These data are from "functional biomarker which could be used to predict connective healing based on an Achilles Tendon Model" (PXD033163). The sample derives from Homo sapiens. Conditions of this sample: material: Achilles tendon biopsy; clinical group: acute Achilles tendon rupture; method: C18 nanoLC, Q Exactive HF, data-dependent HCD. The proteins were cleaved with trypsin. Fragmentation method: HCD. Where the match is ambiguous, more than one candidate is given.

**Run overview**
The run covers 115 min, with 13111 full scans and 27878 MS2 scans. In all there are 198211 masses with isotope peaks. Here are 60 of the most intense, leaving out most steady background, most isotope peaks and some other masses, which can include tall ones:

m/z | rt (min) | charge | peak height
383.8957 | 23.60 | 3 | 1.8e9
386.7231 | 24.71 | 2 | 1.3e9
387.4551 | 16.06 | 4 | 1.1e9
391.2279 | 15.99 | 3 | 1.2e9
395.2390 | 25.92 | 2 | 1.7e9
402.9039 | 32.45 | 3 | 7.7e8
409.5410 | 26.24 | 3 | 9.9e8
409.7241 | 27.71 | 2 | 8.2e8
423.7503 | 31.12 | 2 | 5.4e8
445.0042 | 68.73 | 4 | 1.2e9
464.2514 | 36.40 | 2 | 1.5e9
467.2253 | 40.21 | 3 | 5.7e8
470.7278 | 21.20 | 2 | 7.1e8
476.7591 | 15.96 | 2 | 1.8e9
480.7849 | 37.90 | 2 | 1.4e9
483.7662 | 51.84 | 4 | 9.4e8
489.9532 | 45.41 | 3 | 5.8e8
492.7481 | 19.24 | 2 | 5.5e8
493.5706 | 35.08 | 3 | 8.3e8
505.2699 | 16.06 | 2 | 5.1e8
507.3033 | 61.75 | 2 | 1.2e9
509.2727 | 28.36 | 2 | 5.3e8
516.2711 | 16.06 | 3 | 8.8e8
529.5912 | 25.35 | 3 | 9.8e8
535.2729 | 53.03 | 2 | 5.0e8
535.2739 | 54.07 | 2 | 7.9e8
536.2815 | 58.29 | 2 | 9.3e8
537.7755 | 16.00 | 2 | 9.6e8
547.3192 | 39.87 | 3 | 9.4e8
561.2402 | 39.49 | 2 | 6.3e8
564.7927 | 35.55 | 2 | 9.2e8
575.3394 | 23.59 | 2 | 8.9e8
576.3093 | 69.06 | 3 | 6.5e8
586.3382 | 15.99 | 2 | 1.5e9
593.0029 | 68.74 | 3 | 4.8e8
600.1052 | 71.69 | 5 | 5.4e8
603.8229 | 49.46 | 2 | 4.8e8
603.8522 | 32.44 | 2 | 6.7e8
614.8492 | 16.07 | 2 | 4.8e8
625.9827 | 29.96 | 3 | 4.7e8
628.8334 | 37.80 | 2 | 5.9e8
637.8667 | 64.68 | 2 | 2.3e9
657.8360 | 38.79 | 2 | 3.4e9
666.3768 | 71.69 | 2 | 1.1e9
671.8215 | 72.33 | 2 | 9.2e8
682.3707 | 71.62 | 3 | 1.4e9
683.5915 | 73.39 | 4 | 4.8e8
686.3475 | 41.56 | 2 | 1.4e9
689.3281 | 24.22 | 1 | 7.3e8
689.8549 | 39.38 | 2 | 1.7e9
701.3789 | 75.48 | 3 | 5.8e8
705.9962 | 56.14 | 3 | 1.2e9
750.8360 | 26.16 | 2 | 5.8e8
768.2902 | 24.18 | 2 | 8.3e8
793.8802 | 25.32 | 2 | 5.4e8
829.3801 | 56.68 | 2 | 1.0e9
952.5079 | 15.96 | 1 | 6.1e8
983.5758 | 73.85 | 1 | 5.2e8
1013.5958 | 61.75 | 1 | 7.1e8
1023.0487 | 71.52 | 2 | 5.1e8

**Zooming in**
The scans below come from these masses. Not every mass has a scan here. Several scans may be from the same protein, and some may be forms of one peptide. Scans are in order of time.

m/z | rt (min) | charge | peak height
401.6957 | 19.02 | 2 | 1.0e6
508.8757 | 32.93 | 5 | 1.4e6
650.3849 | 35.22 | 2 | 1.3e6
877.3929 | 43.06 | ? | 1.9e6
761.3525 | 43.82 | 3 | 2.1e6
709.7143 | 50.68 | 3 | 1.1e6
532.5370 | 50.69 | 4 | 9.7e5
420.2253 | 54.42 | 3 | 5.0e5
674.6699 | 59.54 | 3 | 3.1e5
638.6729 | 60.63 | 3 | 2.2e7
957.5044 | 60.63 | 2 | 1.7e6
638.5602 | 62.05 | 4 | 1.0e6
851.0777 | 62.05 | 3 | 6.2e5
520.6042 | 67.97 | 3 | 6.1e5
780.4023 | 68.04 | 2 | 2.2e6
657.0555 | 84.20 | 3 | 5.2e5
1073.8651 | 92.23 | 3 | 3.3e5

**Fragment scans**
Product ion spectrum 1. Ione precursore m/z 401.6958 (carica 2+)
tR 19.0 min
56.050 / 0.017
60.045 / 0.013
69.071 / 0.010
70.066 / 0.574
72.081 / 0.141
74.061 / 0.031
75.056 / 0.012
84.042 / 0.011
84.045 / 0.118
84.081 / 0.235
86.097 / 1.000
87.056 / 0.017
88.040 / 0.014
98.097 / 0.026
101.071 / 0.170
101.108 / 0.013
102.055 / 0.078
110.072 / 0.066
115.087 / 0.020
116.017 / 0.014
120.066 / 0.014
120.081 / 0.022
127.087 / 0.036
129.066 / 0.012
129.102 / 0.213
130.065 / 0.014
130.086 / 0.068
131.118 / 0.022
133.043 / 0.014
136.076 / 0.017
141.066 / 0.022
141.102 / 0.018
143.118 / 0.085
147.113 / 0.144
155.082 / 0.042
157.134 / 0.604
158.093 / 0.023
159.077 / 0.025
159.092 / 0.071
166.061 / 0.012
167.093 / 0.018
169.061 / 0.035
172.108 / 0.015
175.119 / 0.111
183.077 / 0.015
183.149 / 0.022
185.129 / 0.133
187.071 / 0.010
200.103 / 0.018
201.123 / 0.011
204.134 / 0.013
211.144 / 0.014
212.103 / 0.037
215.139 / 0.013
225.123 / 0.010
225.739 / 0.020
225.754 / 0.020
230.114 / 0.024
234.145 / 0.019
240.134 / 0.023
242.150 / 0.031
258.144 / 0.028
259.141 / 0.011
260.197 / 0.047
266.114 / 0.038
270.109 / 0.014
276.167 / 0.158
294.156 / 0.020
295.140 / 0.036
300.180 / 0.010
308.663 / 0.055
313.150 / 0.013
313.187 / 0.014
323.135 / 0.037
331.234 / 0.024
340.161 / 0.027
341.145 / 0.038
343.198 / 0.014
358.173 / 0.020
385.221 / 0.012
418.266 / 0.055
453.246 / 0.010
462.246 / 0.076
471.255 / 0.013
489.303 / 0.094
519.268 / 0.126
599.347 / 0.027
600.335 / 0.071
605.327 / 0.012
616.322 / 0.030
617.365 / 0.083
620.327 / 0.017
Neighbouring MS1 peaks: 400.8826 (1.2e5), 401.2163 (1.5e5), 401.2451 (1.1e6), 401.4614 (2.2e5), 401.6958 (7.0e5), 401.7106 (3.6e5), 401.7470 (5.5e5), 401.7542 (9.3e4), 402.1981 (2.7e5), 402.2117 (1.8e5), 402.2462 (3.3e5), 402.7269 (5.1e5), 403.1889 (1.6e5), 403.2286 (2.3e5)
Proposed peptide: EGPGWTR
Assignment confidence: 0.98
Protein: MAM domain-containing protein 2 (MAMDC2, Q7Z304)
Fragment ions:
70.07  imm(P)
74.06  imm(T)
84.05  imm(E-H2O)
102.06  a1
158.09  y1-NH3
159.08  a2
159.09  imm(W)
169.06  b2-H2O
175.12  y1
187.07  b2
212.10  int(GPG)
259.14  y2-NH3
266.11  b3-H2O
276.17  y2
308.66  y5 2+
313.15  a4
323.14  b4-H2O
341.15  b4
462.25  y3
519.27  y4
616.32  y5

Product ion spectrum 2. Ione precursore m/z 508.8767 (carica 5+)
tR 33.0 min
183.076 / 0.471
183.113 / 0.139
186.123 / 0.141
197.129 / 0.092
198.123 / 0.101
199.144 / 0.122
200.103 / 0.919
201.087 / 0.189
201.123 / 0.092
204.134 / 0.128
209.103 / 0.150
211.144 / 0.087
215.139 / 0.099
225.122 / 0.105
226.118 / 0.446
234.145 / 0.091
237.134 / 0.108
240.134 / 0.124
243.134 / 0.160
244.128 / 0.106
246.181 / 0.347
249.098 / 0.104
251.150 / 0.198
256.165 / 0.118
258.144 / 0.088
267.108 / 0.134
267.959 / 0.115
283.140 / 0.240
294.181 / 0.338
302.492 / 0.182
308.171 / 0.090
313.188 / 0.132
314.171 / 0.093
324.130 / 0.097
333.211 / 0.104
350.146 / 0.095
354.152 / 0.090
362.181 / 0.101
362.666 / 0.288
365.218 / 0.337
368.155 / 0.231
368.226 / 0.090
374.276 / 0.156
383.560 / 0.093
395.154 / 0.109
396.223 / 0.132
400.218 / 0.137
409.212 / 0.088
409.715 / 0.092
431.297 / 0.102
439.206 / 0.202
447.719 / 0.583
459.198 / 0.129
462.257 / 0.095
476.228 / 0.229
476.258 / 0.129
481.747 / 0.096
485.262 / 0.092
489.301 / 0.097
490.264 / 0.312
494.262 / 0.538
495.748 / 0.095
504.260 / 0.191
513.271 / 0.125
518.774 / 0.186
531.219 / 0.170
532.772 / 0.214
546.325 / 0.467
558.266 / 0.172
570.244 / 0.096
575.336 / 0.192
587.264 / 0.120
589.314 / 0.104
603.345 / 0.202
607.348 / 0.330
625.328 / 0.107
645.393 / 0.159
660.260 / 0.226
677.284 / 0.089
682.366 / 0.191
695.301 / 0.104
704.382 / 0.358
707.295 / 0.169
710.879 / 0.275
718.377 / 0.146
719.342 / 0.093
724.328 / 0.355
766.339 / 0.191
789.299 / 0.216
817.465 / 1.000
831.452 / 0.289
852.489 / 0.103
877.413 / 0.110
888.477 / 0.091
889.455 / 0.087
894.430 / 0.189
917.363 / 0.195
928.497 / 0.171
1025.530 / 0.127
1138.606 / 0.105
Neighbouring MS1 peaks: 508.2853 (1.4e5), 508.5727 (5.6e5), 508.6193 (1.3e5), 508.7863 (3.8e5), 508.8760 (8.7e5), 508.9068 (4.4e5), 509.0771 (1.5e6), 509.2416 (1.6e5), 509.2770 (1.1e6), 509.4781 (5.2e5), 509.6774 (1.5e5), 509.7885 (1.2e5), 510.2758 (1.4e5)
Proposed peptide: KAEEEHLGILGPQLH(cam)ADVGDKVK
Assignment confidence: 0.60
Other candidates: KAEEEHLGILGPQLHAD(cam)VGDKVK (prob. 0.15)
The fragments leave the site open.
Protein: Ceruloplasmin (CP, P00450), if the peptide is right
Fragment ions (best match):
183.11  b2-NH3
246.18  y2
283.14  int(GPQ)
308.17  int(HLG)
354.15  b6-NH3 2+
362.67  b6 2+
374.28  y3
396.22  int(LGPQ)
400.22  int(VGDK)
439.21  b8-NH3 2+
447.72  b8 2+
489.30  y4
495.75  b9-NH3 2+
504.26  b9 2+
513.27  y9 2+
546.33  y5
570.24  b5-NH3
587.26  b5
589.31  b11 2+
625.33  y11-NH3 2+
645.39  y6
682.37  y12 2+
707.30  b6-NH3
710.88  y13 2+
719.34  int(PQLH(cam)AD)
724.33  b6
831.45  y8
877.41  b8-NH3
894.43  b8
1025.53  y9
1138.61  y10

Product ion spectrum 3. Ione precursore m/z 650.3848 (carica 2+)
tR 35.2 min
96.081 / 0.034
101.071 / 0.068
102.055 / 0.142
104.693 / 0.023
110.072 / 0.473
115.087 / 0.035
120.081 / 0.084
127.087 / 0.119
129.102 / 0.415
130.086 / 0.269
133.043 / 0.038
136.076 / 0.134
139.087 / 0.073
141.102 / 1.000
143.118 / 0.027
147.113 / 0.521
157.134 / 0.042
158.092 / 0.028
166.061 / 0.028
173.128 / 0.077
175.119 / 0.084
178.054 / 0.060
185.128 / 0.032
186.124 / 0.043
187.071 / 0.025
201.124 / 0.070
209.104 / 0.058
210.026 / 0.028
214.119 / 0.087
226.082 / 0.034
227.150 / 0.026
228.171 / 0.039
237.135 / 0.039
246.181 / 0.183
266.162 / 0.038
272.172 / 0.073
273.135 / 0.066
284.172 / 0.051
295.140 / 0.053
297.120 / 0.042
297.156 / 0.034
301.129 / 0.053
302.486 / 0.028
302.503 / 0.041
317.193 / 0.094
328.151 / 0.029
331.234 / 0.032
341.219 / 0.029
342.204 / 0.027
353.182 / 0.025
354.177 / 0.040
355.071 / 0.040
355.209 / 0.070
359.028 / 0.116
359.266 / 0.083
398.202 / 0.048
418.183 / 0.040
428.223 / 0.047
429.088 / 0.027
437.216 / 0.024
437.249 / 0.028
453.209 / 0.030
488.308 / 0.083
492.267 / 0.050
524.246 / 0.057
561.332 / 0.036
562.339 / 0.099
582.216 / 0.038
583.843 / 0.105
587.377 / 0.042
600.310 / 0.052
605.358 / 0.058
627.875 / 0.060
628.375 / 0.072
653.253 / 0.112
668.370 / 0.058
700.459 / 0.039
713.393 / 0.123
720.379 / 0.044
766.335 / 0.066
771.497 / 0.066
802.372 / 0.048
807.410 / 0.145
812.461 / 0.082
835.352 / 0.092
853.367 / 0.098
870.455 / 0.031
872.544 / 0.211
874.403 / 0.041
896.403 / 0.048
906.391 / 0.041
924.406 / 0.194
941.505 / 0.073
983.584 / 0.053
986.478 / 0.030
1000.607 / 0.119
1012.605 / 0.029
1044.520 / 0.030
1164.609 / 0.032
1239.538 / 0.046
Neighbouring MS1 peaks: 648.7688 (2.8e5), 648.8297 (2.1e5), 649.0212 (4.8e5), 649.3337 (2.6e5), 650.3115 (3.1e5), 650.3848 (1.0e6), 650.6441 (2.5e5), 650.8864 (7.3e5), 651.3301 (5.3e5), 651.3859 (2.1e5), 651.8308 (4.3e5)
Proposed peptide: KIREGQ(deam)VEVLK
Assignment confidence: 0.45
Other candidates: KIREGQ(deam)VELVK (prob. 0.05)
The peaks leave doubt about the order of one residue pair.
Protein: Caveolae-associated protein 1 (CAVIN1, Q6NZI2), if the peptide is right
Fragment ions (best match):
102.06  imm(E)
129.10  y1-H2O
130.09  y1-NH3
147.11  y1
359.27  y3
488.31  y4
587.38  y5
713.39  b6
812.46  b7
941.51  b8

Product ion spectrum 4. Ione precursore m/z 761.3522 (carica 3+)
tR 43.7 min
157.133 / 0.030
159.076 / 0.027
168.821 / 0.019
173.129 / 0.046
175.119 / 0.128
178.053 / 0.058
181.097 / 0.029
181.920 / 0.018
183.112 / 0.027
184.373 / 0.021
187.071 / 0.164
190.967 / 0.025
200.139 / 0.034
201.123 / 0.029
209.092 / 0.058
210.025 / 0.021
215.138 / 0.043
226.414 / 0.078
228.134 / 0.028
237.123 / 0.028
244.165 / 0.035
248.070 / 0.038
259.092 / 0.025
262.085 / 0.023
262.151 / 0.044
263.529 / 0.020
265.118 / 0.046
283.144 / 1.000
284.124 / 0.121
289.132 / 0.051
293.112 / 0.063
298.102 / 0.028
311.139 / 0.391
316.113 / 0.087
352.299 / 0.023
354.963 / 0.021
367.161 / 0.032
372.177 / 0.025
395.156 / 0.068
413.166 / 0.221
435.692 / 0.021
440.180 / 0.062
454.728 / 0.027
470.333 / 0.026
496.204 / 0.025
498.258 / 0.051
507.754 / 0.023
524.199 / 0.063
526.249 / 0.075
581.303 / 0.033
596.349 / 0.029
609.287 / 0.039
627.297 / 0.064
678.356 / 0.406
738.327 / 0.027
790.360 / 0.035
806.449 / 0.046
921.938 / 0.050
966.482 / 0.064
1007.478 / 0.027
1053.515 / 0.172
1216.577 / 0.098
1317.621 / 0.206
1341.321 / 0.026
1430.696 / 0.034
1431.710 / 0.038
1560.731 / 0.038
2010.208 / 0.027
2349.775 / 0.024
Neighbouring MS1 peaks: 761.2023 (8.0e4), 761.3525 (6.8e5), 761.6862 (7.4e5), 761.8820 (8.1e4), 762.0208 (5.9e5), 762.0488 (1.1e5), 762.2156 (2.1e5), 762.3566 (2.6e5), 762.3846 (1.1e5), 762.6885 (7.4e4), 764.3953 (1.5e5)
Proposed peptide: FYEPGEEITYSC(cam)KPGYVSR
Assignment confidence: 0.99
Protein: Beta-2-glycoprotein 1 (APOH, P02749)
Fragment ions:
159.08  int(GE-CO)
175.12  y1
187.07  int(GE)
215.14  int(IT)
237.12  int(TY-CO)
248.07  int(SC(cam))
259.09  int(EE)
262.15  y2
265.12  int(TY)
283.14  a2
284.12  int(EPG)
289.13  int(C(cam)K)
293.11  int(YE)
298.10  int(GEE-H2O)
311.14  b2
316.11  int(GEE)
372.18  int(EEI)
413.17  int(EPGE)
440.18  b3
526.25  int(PGEEI)
581.30  y5
627.30  int(PGEEIT)
678.36  y6
806.45  y7
921.94  y16 2+
966.48  y8
1053.52  y9
1216.58  y10
1317.62  y11
1430.70  y12
1431.71  y12 13C

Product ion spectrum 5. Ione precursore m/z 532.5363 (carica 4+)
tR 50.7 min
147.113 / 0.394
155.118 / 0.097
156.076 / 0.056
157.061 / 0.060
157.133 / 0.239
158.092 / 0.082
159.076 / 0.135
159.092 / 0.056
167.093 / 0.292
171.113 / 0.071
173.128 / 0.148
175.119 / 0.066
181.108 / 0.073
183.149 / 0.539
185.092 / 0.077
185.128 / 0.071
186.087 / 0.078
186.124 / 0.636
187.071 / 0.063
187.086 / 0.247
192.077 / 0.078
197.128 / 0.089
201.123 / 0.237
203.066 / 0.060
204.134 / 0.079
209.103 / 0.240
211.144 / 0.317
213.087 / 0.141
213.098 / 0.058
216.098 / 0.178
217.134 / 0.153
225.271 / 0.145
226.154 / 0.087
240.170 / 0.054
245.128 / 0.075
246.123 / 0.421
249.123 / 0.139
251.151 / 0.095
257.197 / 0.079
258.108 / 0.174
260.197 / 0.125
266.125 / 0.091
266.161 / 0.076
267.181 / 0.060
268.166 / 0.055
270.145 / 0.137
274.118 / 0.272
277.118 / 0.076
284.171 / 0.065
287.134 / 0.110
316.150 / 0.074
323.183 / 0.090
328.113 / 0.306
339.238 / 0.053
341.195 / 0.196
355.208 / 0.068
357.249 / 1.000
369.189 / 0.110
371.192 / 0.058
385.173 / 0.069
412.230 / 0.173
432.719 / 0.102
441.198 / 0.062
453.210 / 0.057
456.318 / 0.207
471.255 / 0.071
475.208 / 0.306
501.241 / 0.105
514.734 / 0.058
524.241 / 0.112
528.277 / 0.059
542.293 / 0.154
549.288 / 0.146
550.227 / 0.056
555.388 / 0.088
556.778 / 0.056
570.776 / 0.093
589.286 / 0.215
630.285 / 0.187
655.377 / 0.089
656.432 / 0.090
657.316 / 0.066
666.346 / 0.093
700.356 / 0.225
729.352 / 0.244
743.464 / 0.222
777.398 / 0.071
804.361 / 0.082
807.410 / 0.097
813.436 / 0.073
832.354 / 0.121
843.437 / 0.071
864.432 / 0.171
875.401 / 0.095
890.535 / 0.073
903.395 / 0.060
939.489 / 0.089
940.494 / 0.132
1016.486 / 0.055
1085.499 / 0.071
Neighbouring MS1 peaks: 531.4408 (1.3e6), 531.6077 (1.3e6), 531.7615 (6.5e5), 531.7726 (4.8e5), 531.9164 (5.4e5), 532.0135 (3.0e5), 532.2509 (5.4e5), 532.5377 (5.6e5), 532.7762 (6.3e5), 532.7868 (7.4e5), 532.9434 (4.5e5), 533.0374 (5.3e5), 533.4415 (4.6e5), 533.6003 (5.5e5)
Proposed peptide: GRTC(cam)PKPDDLPFSTVVPLK
Assignment confidence: 0.99
Protein: Beta-2-glycoprotein 1 (APOH, P02749)
Fragment ions:
147.11  y1
158.09  b3 2+
260.20  y2
328.11  int(PDD)
339.24  y3-H2O
357.25  y3
441.20  int(PDDL)
456.32  y4
475.21  b4
528.28  prec-NH3 4+
555.39  y5
570.78  b10 2+
656.43  y6
666.35  int(PKPDDL)
700.36  b6
743.46  y7
890.54  y8

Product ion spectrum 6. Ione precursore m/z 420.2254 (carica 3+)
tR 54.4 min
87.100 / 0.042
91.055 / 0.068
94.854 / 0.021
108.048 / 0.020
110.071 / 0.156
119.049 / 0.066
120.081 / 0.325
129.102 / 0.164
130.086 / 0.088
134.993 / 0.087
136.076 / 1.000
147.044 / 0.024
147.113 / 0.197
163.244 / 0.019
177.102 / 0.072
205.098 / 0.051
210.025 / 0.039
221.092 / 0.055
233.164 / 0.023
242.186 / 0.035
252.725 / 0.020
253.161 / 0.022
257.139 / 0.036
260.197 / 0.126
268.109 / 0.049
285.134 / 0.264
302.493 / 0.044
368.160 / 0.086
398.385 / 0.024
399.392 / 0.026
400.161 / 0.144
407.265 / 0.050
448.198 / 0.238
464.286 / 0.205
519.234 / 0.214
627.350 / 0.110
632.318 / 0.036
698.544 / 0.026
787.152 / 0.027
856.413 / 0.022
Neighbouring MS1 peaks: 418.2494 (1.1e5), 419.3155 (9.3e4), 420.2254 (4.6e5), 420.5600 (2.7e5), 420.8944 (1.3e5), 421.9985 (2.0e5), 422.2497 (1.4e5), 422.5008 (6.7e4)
Proposed peptide: FHYAIYGFLK
Assignment confidence: 0.99
Protein: MAM domain-containing protein 2 (MAMDC2, Q7Z304)
Fragment ions:
110.07  imm(H)
120.08  imm(F)
129.10  y1-H2O
130.09  y1-NH3
136.08  imm(Y)
147.11  y1
177.10  int(GF-CO)
205.10  int(GF)
221.09  int(YG)
242.19  y2-H2O
257.14  a2
260.20  y2
285.13  b2
368.16  int(YGF)
407.27  y3
448.20  b3
464.29  y4
519.23  b4
627.35  y5
632.32  b5

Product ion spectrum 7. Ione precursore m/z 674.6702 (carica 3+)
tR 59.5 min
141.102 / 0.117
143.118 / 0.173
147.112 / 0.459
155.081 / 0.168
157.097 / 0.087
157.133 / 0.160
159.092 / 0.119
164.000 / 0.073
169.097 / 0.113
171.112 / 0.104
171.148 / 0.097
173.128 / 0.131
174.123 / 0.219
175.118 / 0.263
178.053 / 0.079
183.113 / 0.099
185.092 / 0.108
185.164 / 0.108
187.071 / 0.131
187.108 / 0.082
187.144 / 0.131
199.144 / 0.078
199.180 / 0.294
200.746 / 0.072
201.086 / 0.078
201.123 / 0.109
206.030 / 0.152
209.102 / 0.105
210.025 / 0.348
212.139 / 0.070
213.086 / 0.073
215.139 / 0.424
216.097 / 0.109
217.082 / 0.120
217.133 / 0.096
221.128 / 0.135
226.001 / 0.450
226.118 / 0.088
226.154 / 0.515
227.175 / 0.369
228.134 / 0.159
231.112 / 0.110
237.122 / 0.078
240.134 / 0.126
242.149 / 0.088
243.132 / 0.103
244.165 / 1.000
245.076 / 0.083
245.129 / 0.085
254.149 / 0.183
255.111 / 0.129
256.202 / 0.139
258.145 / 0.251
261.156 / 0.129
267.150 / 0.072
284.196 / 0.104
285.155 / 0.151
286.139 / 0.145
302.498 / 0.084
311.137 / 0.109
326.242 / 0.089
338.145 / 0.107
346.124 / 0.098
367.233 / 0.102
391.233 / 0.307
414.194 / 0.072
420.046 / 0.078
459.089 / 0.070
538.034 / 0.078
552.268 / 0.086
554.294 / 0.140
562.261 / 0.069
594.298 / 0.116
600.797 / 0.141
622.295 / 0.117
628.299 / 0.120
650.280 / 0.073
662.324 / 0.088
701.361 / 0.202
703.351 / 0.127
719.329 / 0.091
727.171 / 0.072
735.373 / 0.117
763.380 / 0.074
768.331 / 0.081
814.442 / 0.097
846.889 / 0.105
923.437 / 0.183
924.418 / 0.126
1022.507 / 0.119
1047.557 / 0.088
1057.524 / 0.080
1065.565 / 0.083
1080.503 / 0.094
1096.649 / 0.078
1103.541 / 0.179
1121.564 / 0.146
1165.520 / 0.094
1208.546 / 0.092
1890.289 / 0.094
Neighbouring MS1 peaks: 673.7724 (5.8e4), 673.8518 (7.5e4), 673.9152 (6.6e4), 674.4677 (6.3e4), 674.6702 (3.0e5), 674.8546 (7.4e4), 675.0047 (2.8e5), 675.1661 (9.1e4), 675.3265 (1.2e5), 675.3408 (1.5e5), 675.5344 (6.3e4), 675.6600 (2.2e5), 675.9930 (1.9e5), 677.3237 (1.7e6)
Proposed peptide: (cam)-VQEAHLTEDQIFYFPK
Assignment confidence: 0.90
Protein: Complement component C8 gamma chain (C8G, P07360)
Fragment ions:
147.11  y1
157.10  b1
226.15  y2-H2O
244.17  y2
285.16  b2
338.15  int(EAH)
346.12  int(TED)
391.23  y3
414.19  b3
554.29  y4
594.30  a5
622.30  b5
701.36  y5
735.37  b6
814.44  y6
1057.52  y8
1080.50  b9
1208.55  b10

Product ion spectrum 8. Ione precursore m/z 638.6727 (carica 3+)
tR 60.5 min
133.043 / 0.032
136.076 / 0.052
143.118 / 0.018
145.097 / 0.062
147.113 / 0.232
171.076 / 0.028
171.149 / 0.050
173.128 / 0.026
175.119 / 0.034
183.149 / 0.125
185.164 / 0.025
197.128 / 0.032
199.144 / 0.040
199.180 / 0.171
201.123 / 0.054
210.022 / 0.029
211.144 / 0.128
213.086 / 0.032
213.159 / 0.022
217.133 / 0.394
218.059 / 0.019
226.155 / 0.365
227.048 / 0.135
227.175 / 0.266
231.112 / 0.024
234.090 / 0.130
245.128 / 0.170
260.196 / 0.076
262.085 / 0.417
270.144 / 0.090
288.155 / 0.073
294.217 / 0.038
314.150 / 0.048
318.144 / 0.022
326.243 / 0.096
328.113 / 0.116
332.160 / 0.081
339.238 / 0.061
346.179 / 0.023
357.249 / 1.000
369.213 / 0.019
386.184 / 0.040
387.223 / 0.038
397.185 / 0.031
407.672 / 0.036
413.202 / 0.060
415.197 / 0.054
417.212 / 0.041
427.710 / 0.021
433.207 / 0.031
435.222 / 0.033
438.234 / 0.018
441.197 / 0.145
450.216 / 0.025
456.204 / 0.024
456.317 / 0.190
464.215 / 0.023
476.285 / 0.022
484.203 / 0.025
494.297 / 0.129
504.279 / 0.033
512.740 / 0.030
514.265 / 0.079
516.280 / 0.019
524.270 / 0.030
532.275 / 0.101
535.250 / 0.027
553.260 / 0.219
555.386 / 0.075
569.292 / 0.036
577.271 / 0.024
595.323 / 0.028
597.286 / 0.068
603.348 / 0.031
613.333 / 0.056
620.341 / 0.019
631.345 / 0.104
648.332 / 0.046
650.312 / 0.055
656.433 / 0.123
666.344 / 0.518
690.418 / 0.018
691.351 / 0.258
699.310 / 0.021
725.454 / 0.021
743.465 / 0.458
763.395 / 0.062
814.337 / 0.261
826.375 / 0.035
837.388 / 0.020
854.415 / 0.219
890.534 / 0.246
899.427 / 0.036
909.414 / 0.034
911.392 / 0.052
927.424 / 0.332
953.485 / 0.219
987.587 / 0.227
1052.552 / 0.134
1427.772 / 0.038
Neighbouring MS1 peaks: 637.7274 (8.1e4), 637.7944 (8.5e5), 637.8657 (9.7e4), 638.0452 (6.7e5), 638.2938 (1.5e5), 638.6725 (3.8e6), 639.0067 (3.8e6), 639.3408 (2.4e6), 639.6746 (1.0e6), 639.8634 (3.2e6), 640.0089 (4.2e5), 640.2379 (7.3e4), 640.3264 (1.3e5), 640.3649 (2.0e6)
Relative to scan 5, this peptide measures about 213.12 Da lighter. The peaks in common include that scan's y1, y2, y3, y4, y5, y6, y7 and y8. Shifted by that mass, divided by the ion's charge: scan 5's b4 to 262.09 (b2 here), b10 2+ to 464.22 (b8 2+ here).
Proposed peptide: TC(cam)PKPDDLPFSTVVPLK
Assignment confidence: 0.99
Protein: Beta-2-glycoprotein 1 (APOH, P02749)
Fragment ions:
133.04  imm(C(cam))
147.11  y1
171.15  int(VV-CO)
173.13  int(TV-CO)
183.15  int(LP-CO)
197.13  int(VP)
199.14  int(VV)
201.12  int(TV)
211.14  int(LP)
213.09  int(PD)
217.13  int(PF-CO)
226.16  int(PK)
234.09  a2
245.13  int(PF)
260.20  y2
262.09  b2
270.14  int(STV-H2O)
288.16  int(STV)
314.15  int(PFS-H2O)
328.11  int(PDD)
332.16  int(PFS)
339.24  y3-H2O
357.25  y3
386.18  int(C(cam)PK)
387.22  int(STVV)
407.67  b7 2+
433.21  int(PFST)
435.22  int(FSTV)
438.23  int(PKPD)
441.20  int(PDDL)
456.32  y4
464.22  b8 2+
494.30  y9 2+
512.74  b9 2+
532.28  int(PFSTV)
553.26  int(PKPDD)
555.39  y5
577.27  b10-H2O 2+
631.35  int(PFSTVV)
656.43  y6
666.34  int(PKPDDL)
699.31  b6
725.45  y7-H2O
743.47  y7
814.34  b7
890.53  y8
899.43  a8
909.41  b8-H2O
927.42  b8
987.59  y9
1427.77  y13

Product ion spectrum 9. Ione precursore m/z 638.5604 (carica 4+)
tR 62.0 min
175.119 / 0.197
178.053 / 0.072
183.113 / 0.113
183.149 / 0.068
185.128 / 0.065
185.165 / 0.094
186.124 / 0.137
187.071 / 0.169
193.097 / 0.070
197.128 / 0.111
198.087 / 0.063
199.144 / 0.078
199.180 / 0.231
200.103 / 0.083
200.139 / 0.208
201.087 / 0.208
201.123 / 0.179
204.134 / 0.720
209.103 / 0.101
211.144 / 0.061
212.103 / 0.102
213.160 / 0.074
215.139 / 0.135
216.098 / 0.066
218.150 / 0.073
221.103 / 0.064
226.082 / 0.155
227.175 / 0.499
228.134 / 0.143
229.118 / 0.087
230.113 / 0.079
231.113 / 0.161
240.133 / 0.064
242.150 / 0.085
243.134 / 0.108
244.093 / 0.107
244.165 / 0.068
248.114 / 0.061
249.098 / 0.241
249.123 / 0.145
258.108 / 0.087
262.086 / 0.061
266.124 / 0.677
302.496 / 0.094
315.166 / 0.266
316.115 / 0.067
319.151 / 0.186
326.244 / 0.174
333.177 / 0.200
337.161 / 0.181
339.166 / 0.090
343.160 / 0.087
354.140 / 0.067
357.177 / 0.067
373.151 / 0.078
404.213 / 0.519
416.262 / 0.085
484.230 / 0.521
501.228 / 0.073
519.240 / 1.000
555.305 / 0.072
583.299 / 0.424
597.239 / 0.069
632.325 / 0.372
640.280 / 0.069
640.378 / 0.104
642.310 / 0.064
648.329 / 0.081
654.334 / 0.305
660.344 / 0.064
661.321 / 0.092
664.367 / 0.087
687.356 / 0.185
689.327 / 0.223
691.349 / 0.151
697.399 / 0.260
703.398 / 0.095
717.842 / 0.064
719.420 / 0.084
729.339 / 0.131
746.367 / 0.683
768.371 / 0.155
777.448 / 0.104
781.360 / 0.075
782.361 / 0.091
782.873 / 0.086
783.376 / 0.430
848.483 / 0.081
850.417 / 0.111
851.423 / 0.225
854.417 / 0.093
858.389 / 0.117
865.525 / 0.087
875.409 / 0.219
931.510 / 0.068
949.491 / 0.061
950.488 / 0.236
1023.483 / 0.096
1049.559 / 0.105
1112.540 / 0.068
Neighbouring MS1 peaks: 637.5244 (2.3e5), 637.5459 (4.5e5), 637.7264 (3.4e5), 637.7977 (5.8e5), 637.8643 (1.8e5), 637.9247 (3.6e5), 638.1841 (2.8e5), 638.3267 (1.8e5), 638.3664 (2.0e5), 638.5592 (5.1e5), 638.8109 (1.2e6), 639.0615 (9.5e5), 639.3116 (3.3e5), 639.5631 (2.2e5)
Proposed peptide: HQAFVAELASHEGWLENIDAEGK
Assignment confidence: 0.99
Protein: Spectrin beta chain, erythrocytic (SPTB, P11277)
Fragment ions:
185.13  int(LA)
186.12  y2-H2O
187.07  int(EG)
200.10  int(QA)
200.14  int(NI-CO)
201.09  int(AE)
201.12  int(ID-CO)
204.13  y2
215.14  int(EL-CO)
216.10  int(EN-CO)
226.08  int(EN-H2O)
228.13  int(NI)
229.12  int(ID)
243.13  int(EL)
244.09  int(EN)
248.11  b2-H2O
249.10  b2-NH3
258.11  int(AEG)
266.12  b2
315.17  y3-H2O
316.12  int(DAE)
319.15  b3-H2O
333.18  y3
337.16  b3
339.17  int(LEN-H2O)
343.16  int(NID)
354.14  int(SHE)
357.18  int(LEN)
373.15  int(EGW)
404.21  y4
484.23  b4
501.23  y5-H2O
519.24  y5
555.31  a5
583.30  b5
632.33  y6
654.33  b6
689.33  b13 2+
729.34  y7-NH3
746.37  y7
783.38  b7
858.39  y8-NH3
875.41  y8
949.49  b9-H2O

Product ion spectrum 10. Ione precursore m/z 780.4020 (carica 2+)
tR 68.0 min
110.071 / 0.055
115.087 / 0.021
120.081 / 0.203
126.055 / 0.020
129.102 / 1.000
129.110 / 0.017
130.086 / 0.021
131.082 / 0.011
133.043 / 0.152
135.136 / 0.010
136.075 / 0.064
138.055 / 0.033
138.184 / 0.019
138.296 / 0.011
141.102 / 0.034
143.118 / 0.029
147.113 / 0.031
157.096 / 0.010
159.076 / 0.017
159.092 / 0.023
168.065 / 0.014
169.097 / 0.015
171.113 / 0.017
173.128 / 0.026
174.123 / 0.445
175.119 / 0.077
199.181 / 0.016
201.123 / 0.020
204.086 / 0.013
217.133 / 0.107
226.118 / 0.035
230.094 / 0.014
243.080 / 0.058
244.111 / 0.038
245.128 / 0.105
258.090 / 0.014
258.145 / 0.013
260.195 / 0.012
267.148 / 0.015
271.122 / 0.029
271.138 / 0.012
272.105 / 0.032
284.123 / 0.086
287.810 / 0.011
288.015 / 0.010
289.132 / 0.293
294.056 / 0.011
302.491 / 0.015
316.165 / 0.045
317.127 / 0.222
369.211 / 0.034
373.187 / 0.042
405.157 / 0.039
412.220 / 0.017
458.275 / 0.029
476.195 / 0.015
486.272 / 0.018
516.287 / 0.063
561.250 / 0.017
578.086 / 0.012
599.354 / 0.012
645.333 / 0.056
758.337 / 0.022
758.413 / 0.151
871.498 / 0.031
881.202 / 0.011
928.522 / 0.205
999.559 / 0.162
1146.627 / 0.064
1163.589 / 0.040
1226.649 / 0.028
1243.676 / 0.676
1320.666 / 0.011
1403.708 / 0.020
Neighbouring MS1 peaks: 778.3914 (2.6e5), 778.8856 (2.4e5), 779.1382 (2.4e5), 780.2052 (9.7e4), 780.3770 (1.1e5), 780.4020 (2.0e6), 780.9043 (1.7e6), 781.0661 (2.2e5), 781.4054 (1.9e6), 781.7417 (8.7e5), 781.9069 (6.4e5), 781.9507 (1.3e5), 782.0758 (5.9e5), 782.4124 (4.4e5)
Proposed peptide: (cam)-VC(cam)PFAGILENGAVR
Assignment confidence: 0.90
Protein: Beta-2-glycoprotein 1 (APOH, P02749)
Fragment ions:
120.08  imm(F)
129.10  a1
133.04  imm(C(cam))
143.12  int(GI-CO)
157.10  b1
171.11  int(GI)
175.12  y1
217.13  int(PF-CO)
230.09  int(C(cam)P-CO)
245.13  int(PF)
258.09  int(C(cam)P)
289.13  a2
316.17  int(PFA)
317.13  b2
373.19  int(PFAG)
405.16  int(C(cam)PF)
476.20  int(C(cam)PFA)
486.27  int(PFAGI)
516.29  y5
561.25  b4
599.35  int(PFAGIL)
645.33  y6
758.41  y7
871.50  y8
928.52  y9
999.56  y10
1146.63  y11
1226.65  y12-NH3
1243.68  y12
1403.71  y13

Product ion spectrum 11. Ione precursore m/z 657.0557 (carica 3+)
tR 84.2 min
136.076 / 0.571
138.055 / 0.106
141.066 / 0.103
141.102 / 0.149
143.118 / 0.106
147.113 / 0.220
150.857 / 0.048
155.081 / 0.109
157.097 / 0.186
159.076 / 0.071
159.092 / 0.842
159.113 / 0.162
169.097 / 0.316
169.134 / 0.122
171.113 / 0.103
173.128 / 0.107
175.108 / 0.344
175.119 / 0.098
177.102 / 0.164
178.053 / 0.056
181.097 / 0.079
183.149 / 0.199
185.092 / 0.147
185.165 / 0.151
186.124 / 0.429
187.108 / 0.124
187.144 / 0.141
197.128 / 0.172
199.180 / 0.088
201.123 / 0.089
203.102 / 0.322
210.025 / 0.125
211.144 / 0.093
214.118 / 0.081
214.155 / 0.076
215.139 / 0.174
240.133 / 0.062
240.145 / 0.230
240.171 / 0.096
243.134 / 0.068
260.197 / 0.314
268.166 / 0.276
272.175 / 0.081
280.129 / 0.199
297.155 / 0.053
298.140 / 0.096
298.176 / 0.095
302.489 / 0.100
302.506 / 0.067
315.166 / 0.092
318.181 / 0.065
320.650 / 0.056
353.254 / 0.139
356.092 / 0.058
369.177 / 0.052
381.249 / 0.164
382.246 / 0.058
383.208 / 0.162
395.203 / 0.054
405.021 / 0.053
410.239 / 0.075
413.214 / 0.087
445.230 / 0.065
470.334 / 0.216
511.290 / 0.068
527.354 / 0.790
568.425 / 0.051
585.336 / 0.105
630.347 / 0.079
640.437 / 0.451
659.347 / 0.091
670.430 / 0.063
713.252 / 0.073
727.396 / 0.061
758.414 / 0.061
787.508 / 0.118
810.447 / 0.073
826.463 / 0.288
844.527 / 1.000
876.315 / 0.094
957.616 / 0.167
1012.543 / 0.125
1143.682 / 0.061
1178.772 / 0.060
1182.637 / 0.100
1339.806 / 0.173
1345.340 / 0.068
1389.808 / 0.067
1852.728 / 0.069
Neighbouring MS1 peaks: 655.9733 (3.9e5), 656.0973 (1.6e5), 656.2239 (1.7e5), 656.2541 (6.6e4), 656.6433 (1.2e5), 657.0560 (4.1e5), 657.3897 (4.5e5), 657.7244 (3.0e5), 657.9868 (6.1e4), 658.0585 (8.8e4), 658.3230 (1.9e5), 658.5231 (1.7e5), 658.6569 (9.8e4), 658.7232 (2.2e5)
Proposed peptide: TTIEK(cam)PVWLGFLGPIIK
Assignment confidence: 0.70
Other candidates: TTIE(cam)KPVWLGFLGPIIK (prob. 0.05)
The fragments leave the site open.
Protein: Ceruloplasmin (CP, P00450), if the peptide is right
Fragment ions (best match):
143.12  int(LG-CO)
147.11  y1
155.08  int(GP)
159.09  imm(W)
169.13  int(PV-CO)
171.11  int(LG)
175.11  a2
183.15  int(PI-CO)
185.09  b2-H2O
187.14  y3 2+
197.13  int(PV)
203.10  b2
211.14  int(PI)
215.14  int(TI)
243.13  int(IE)
260.20  y2
268.17  int(LGP)
297.16  int(EK(cam)-H2O)
298.18  b3-H2O
315.17  int(EK(cam))
318.18  int(LGF)
381.25  int(LGPI)
382.25  int(K(cam)PV)
383.21  int(PVW)
445.23  b4
470.33  y4
511.29  int(EK(cam)PV)
527.35  y5
630.35  b5
640.44  y6
727.40  b6
787.51  y7
826.46  b7
844.53  y8
957.62  y9
1012.54  b8
1143.68  y10
1182.64  b10
1339.81  y12

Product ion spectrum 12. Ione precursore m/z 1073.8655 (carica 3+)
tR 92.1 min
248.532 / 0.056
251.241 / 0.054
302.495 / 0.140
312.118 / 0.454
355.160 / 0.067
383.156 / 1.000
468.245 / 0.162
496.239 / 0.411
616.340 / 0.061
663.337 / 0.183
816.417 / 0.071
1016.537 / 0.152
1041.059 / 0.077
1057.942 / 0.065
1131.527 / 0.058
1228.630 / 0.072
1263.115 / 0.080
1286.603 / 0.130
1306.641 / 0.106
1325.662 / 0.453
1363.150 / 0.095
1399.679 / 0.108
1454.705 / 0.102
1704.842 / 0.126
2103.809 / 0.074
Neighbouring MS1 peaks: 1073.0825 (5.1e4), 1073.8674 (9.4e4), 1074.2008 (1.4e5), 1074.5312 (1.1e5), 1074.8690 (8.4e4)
Proposed peptide: (pyro)-QAEAILSNQEYTLAHLEPPDSLEAAEAGIR
Assignment confidence: 0.90
Protein: Spectrin beta chain, erythrocytic (SPTB, P11277)
Fragment ions:
312.12  b3
355.16  a4
383.16  b4
468.25  a5
496.24  b5
616.34  y6
663.34  y13 2+
816.42  y8
1016.54  y10
1325.66  y13
1454.71  y14
1704.84  y16

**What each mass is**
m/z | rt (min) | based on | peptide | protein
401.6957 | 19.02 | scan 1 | EGPGWTR | MAMDC2
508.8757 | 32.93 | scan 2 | KAEEEHLGILGPQLH(cam)ADVGDKVK (uncertain) | CP, if the peptide is right
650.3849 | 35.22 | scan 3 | KIREGQ(deam)VEVLK (only a guess) | CAVIN1, if the peptide is right
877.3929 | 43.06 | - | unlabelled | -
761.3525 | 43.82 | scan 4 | FYEPGEEITYSC(cam)KPGYVSR | APOH
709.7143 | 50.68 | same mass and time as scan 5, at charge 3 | GRTC(cam)PKPDDLPFSTVVPLK | APOH
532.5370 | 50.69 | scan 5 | GRTC(cam)PKPDDLPFSTVVPLK | APOH
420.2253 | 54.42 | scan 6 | FHYAIYGFLK | MAMDC2
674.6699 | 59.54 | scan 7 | (cam)-VQEAHLTEDQIFYFPK | C8G
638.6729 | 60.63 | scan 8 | TC(cam)PKPDDLPFSTVVPLK | APOH
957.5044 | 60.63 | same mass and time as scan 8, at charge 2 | TC(cam)PKPDDLPFSTVVPLK | APOH
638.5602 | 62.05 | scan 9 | HQAFVAELASHEGWLENIDAEGK | SPTB
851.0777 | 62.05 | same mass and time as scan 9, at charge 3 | HQAFVAELASHEGWLENIDAEGK | SPTB
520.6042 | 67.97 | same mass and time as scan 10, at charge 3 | (cam)-VC(cam)PFAGILENGAVR | APOH
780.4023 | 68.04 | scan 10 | (cam)-VC(cam)PFAGILENGAVR | APOH
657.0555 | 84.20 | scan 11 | TTIEK(cam)PVWLGFLGPIIK (uncertain) | CP, if the peptide is right
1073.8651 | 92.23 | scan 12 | (pyro)-QAEAILSNQEYTLAHLEPPDSLEAAEAGIR | SPTB

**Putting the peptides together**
- Scans 1 and 6: 2 peptides of MAM domain-containing protein 2 (MAMDC2, Q7Z304). These scans cover residues 356-362 and 414-423 of its 686 residues.
- Scans 4, 5, 8 and 10: 4 peptides of Beta-2-glycoprotein 1 (APOH, P02749). These scans cover residues 20-38, 40-58 and 83-96 of its 345 residues.
- Scans 9 and 12: 2 peptides of Spectrin beta chain, erythrocytic (SPTB, P11277). These scans cover residues 1179-1208 and 1315-1337 of its 2137 residues.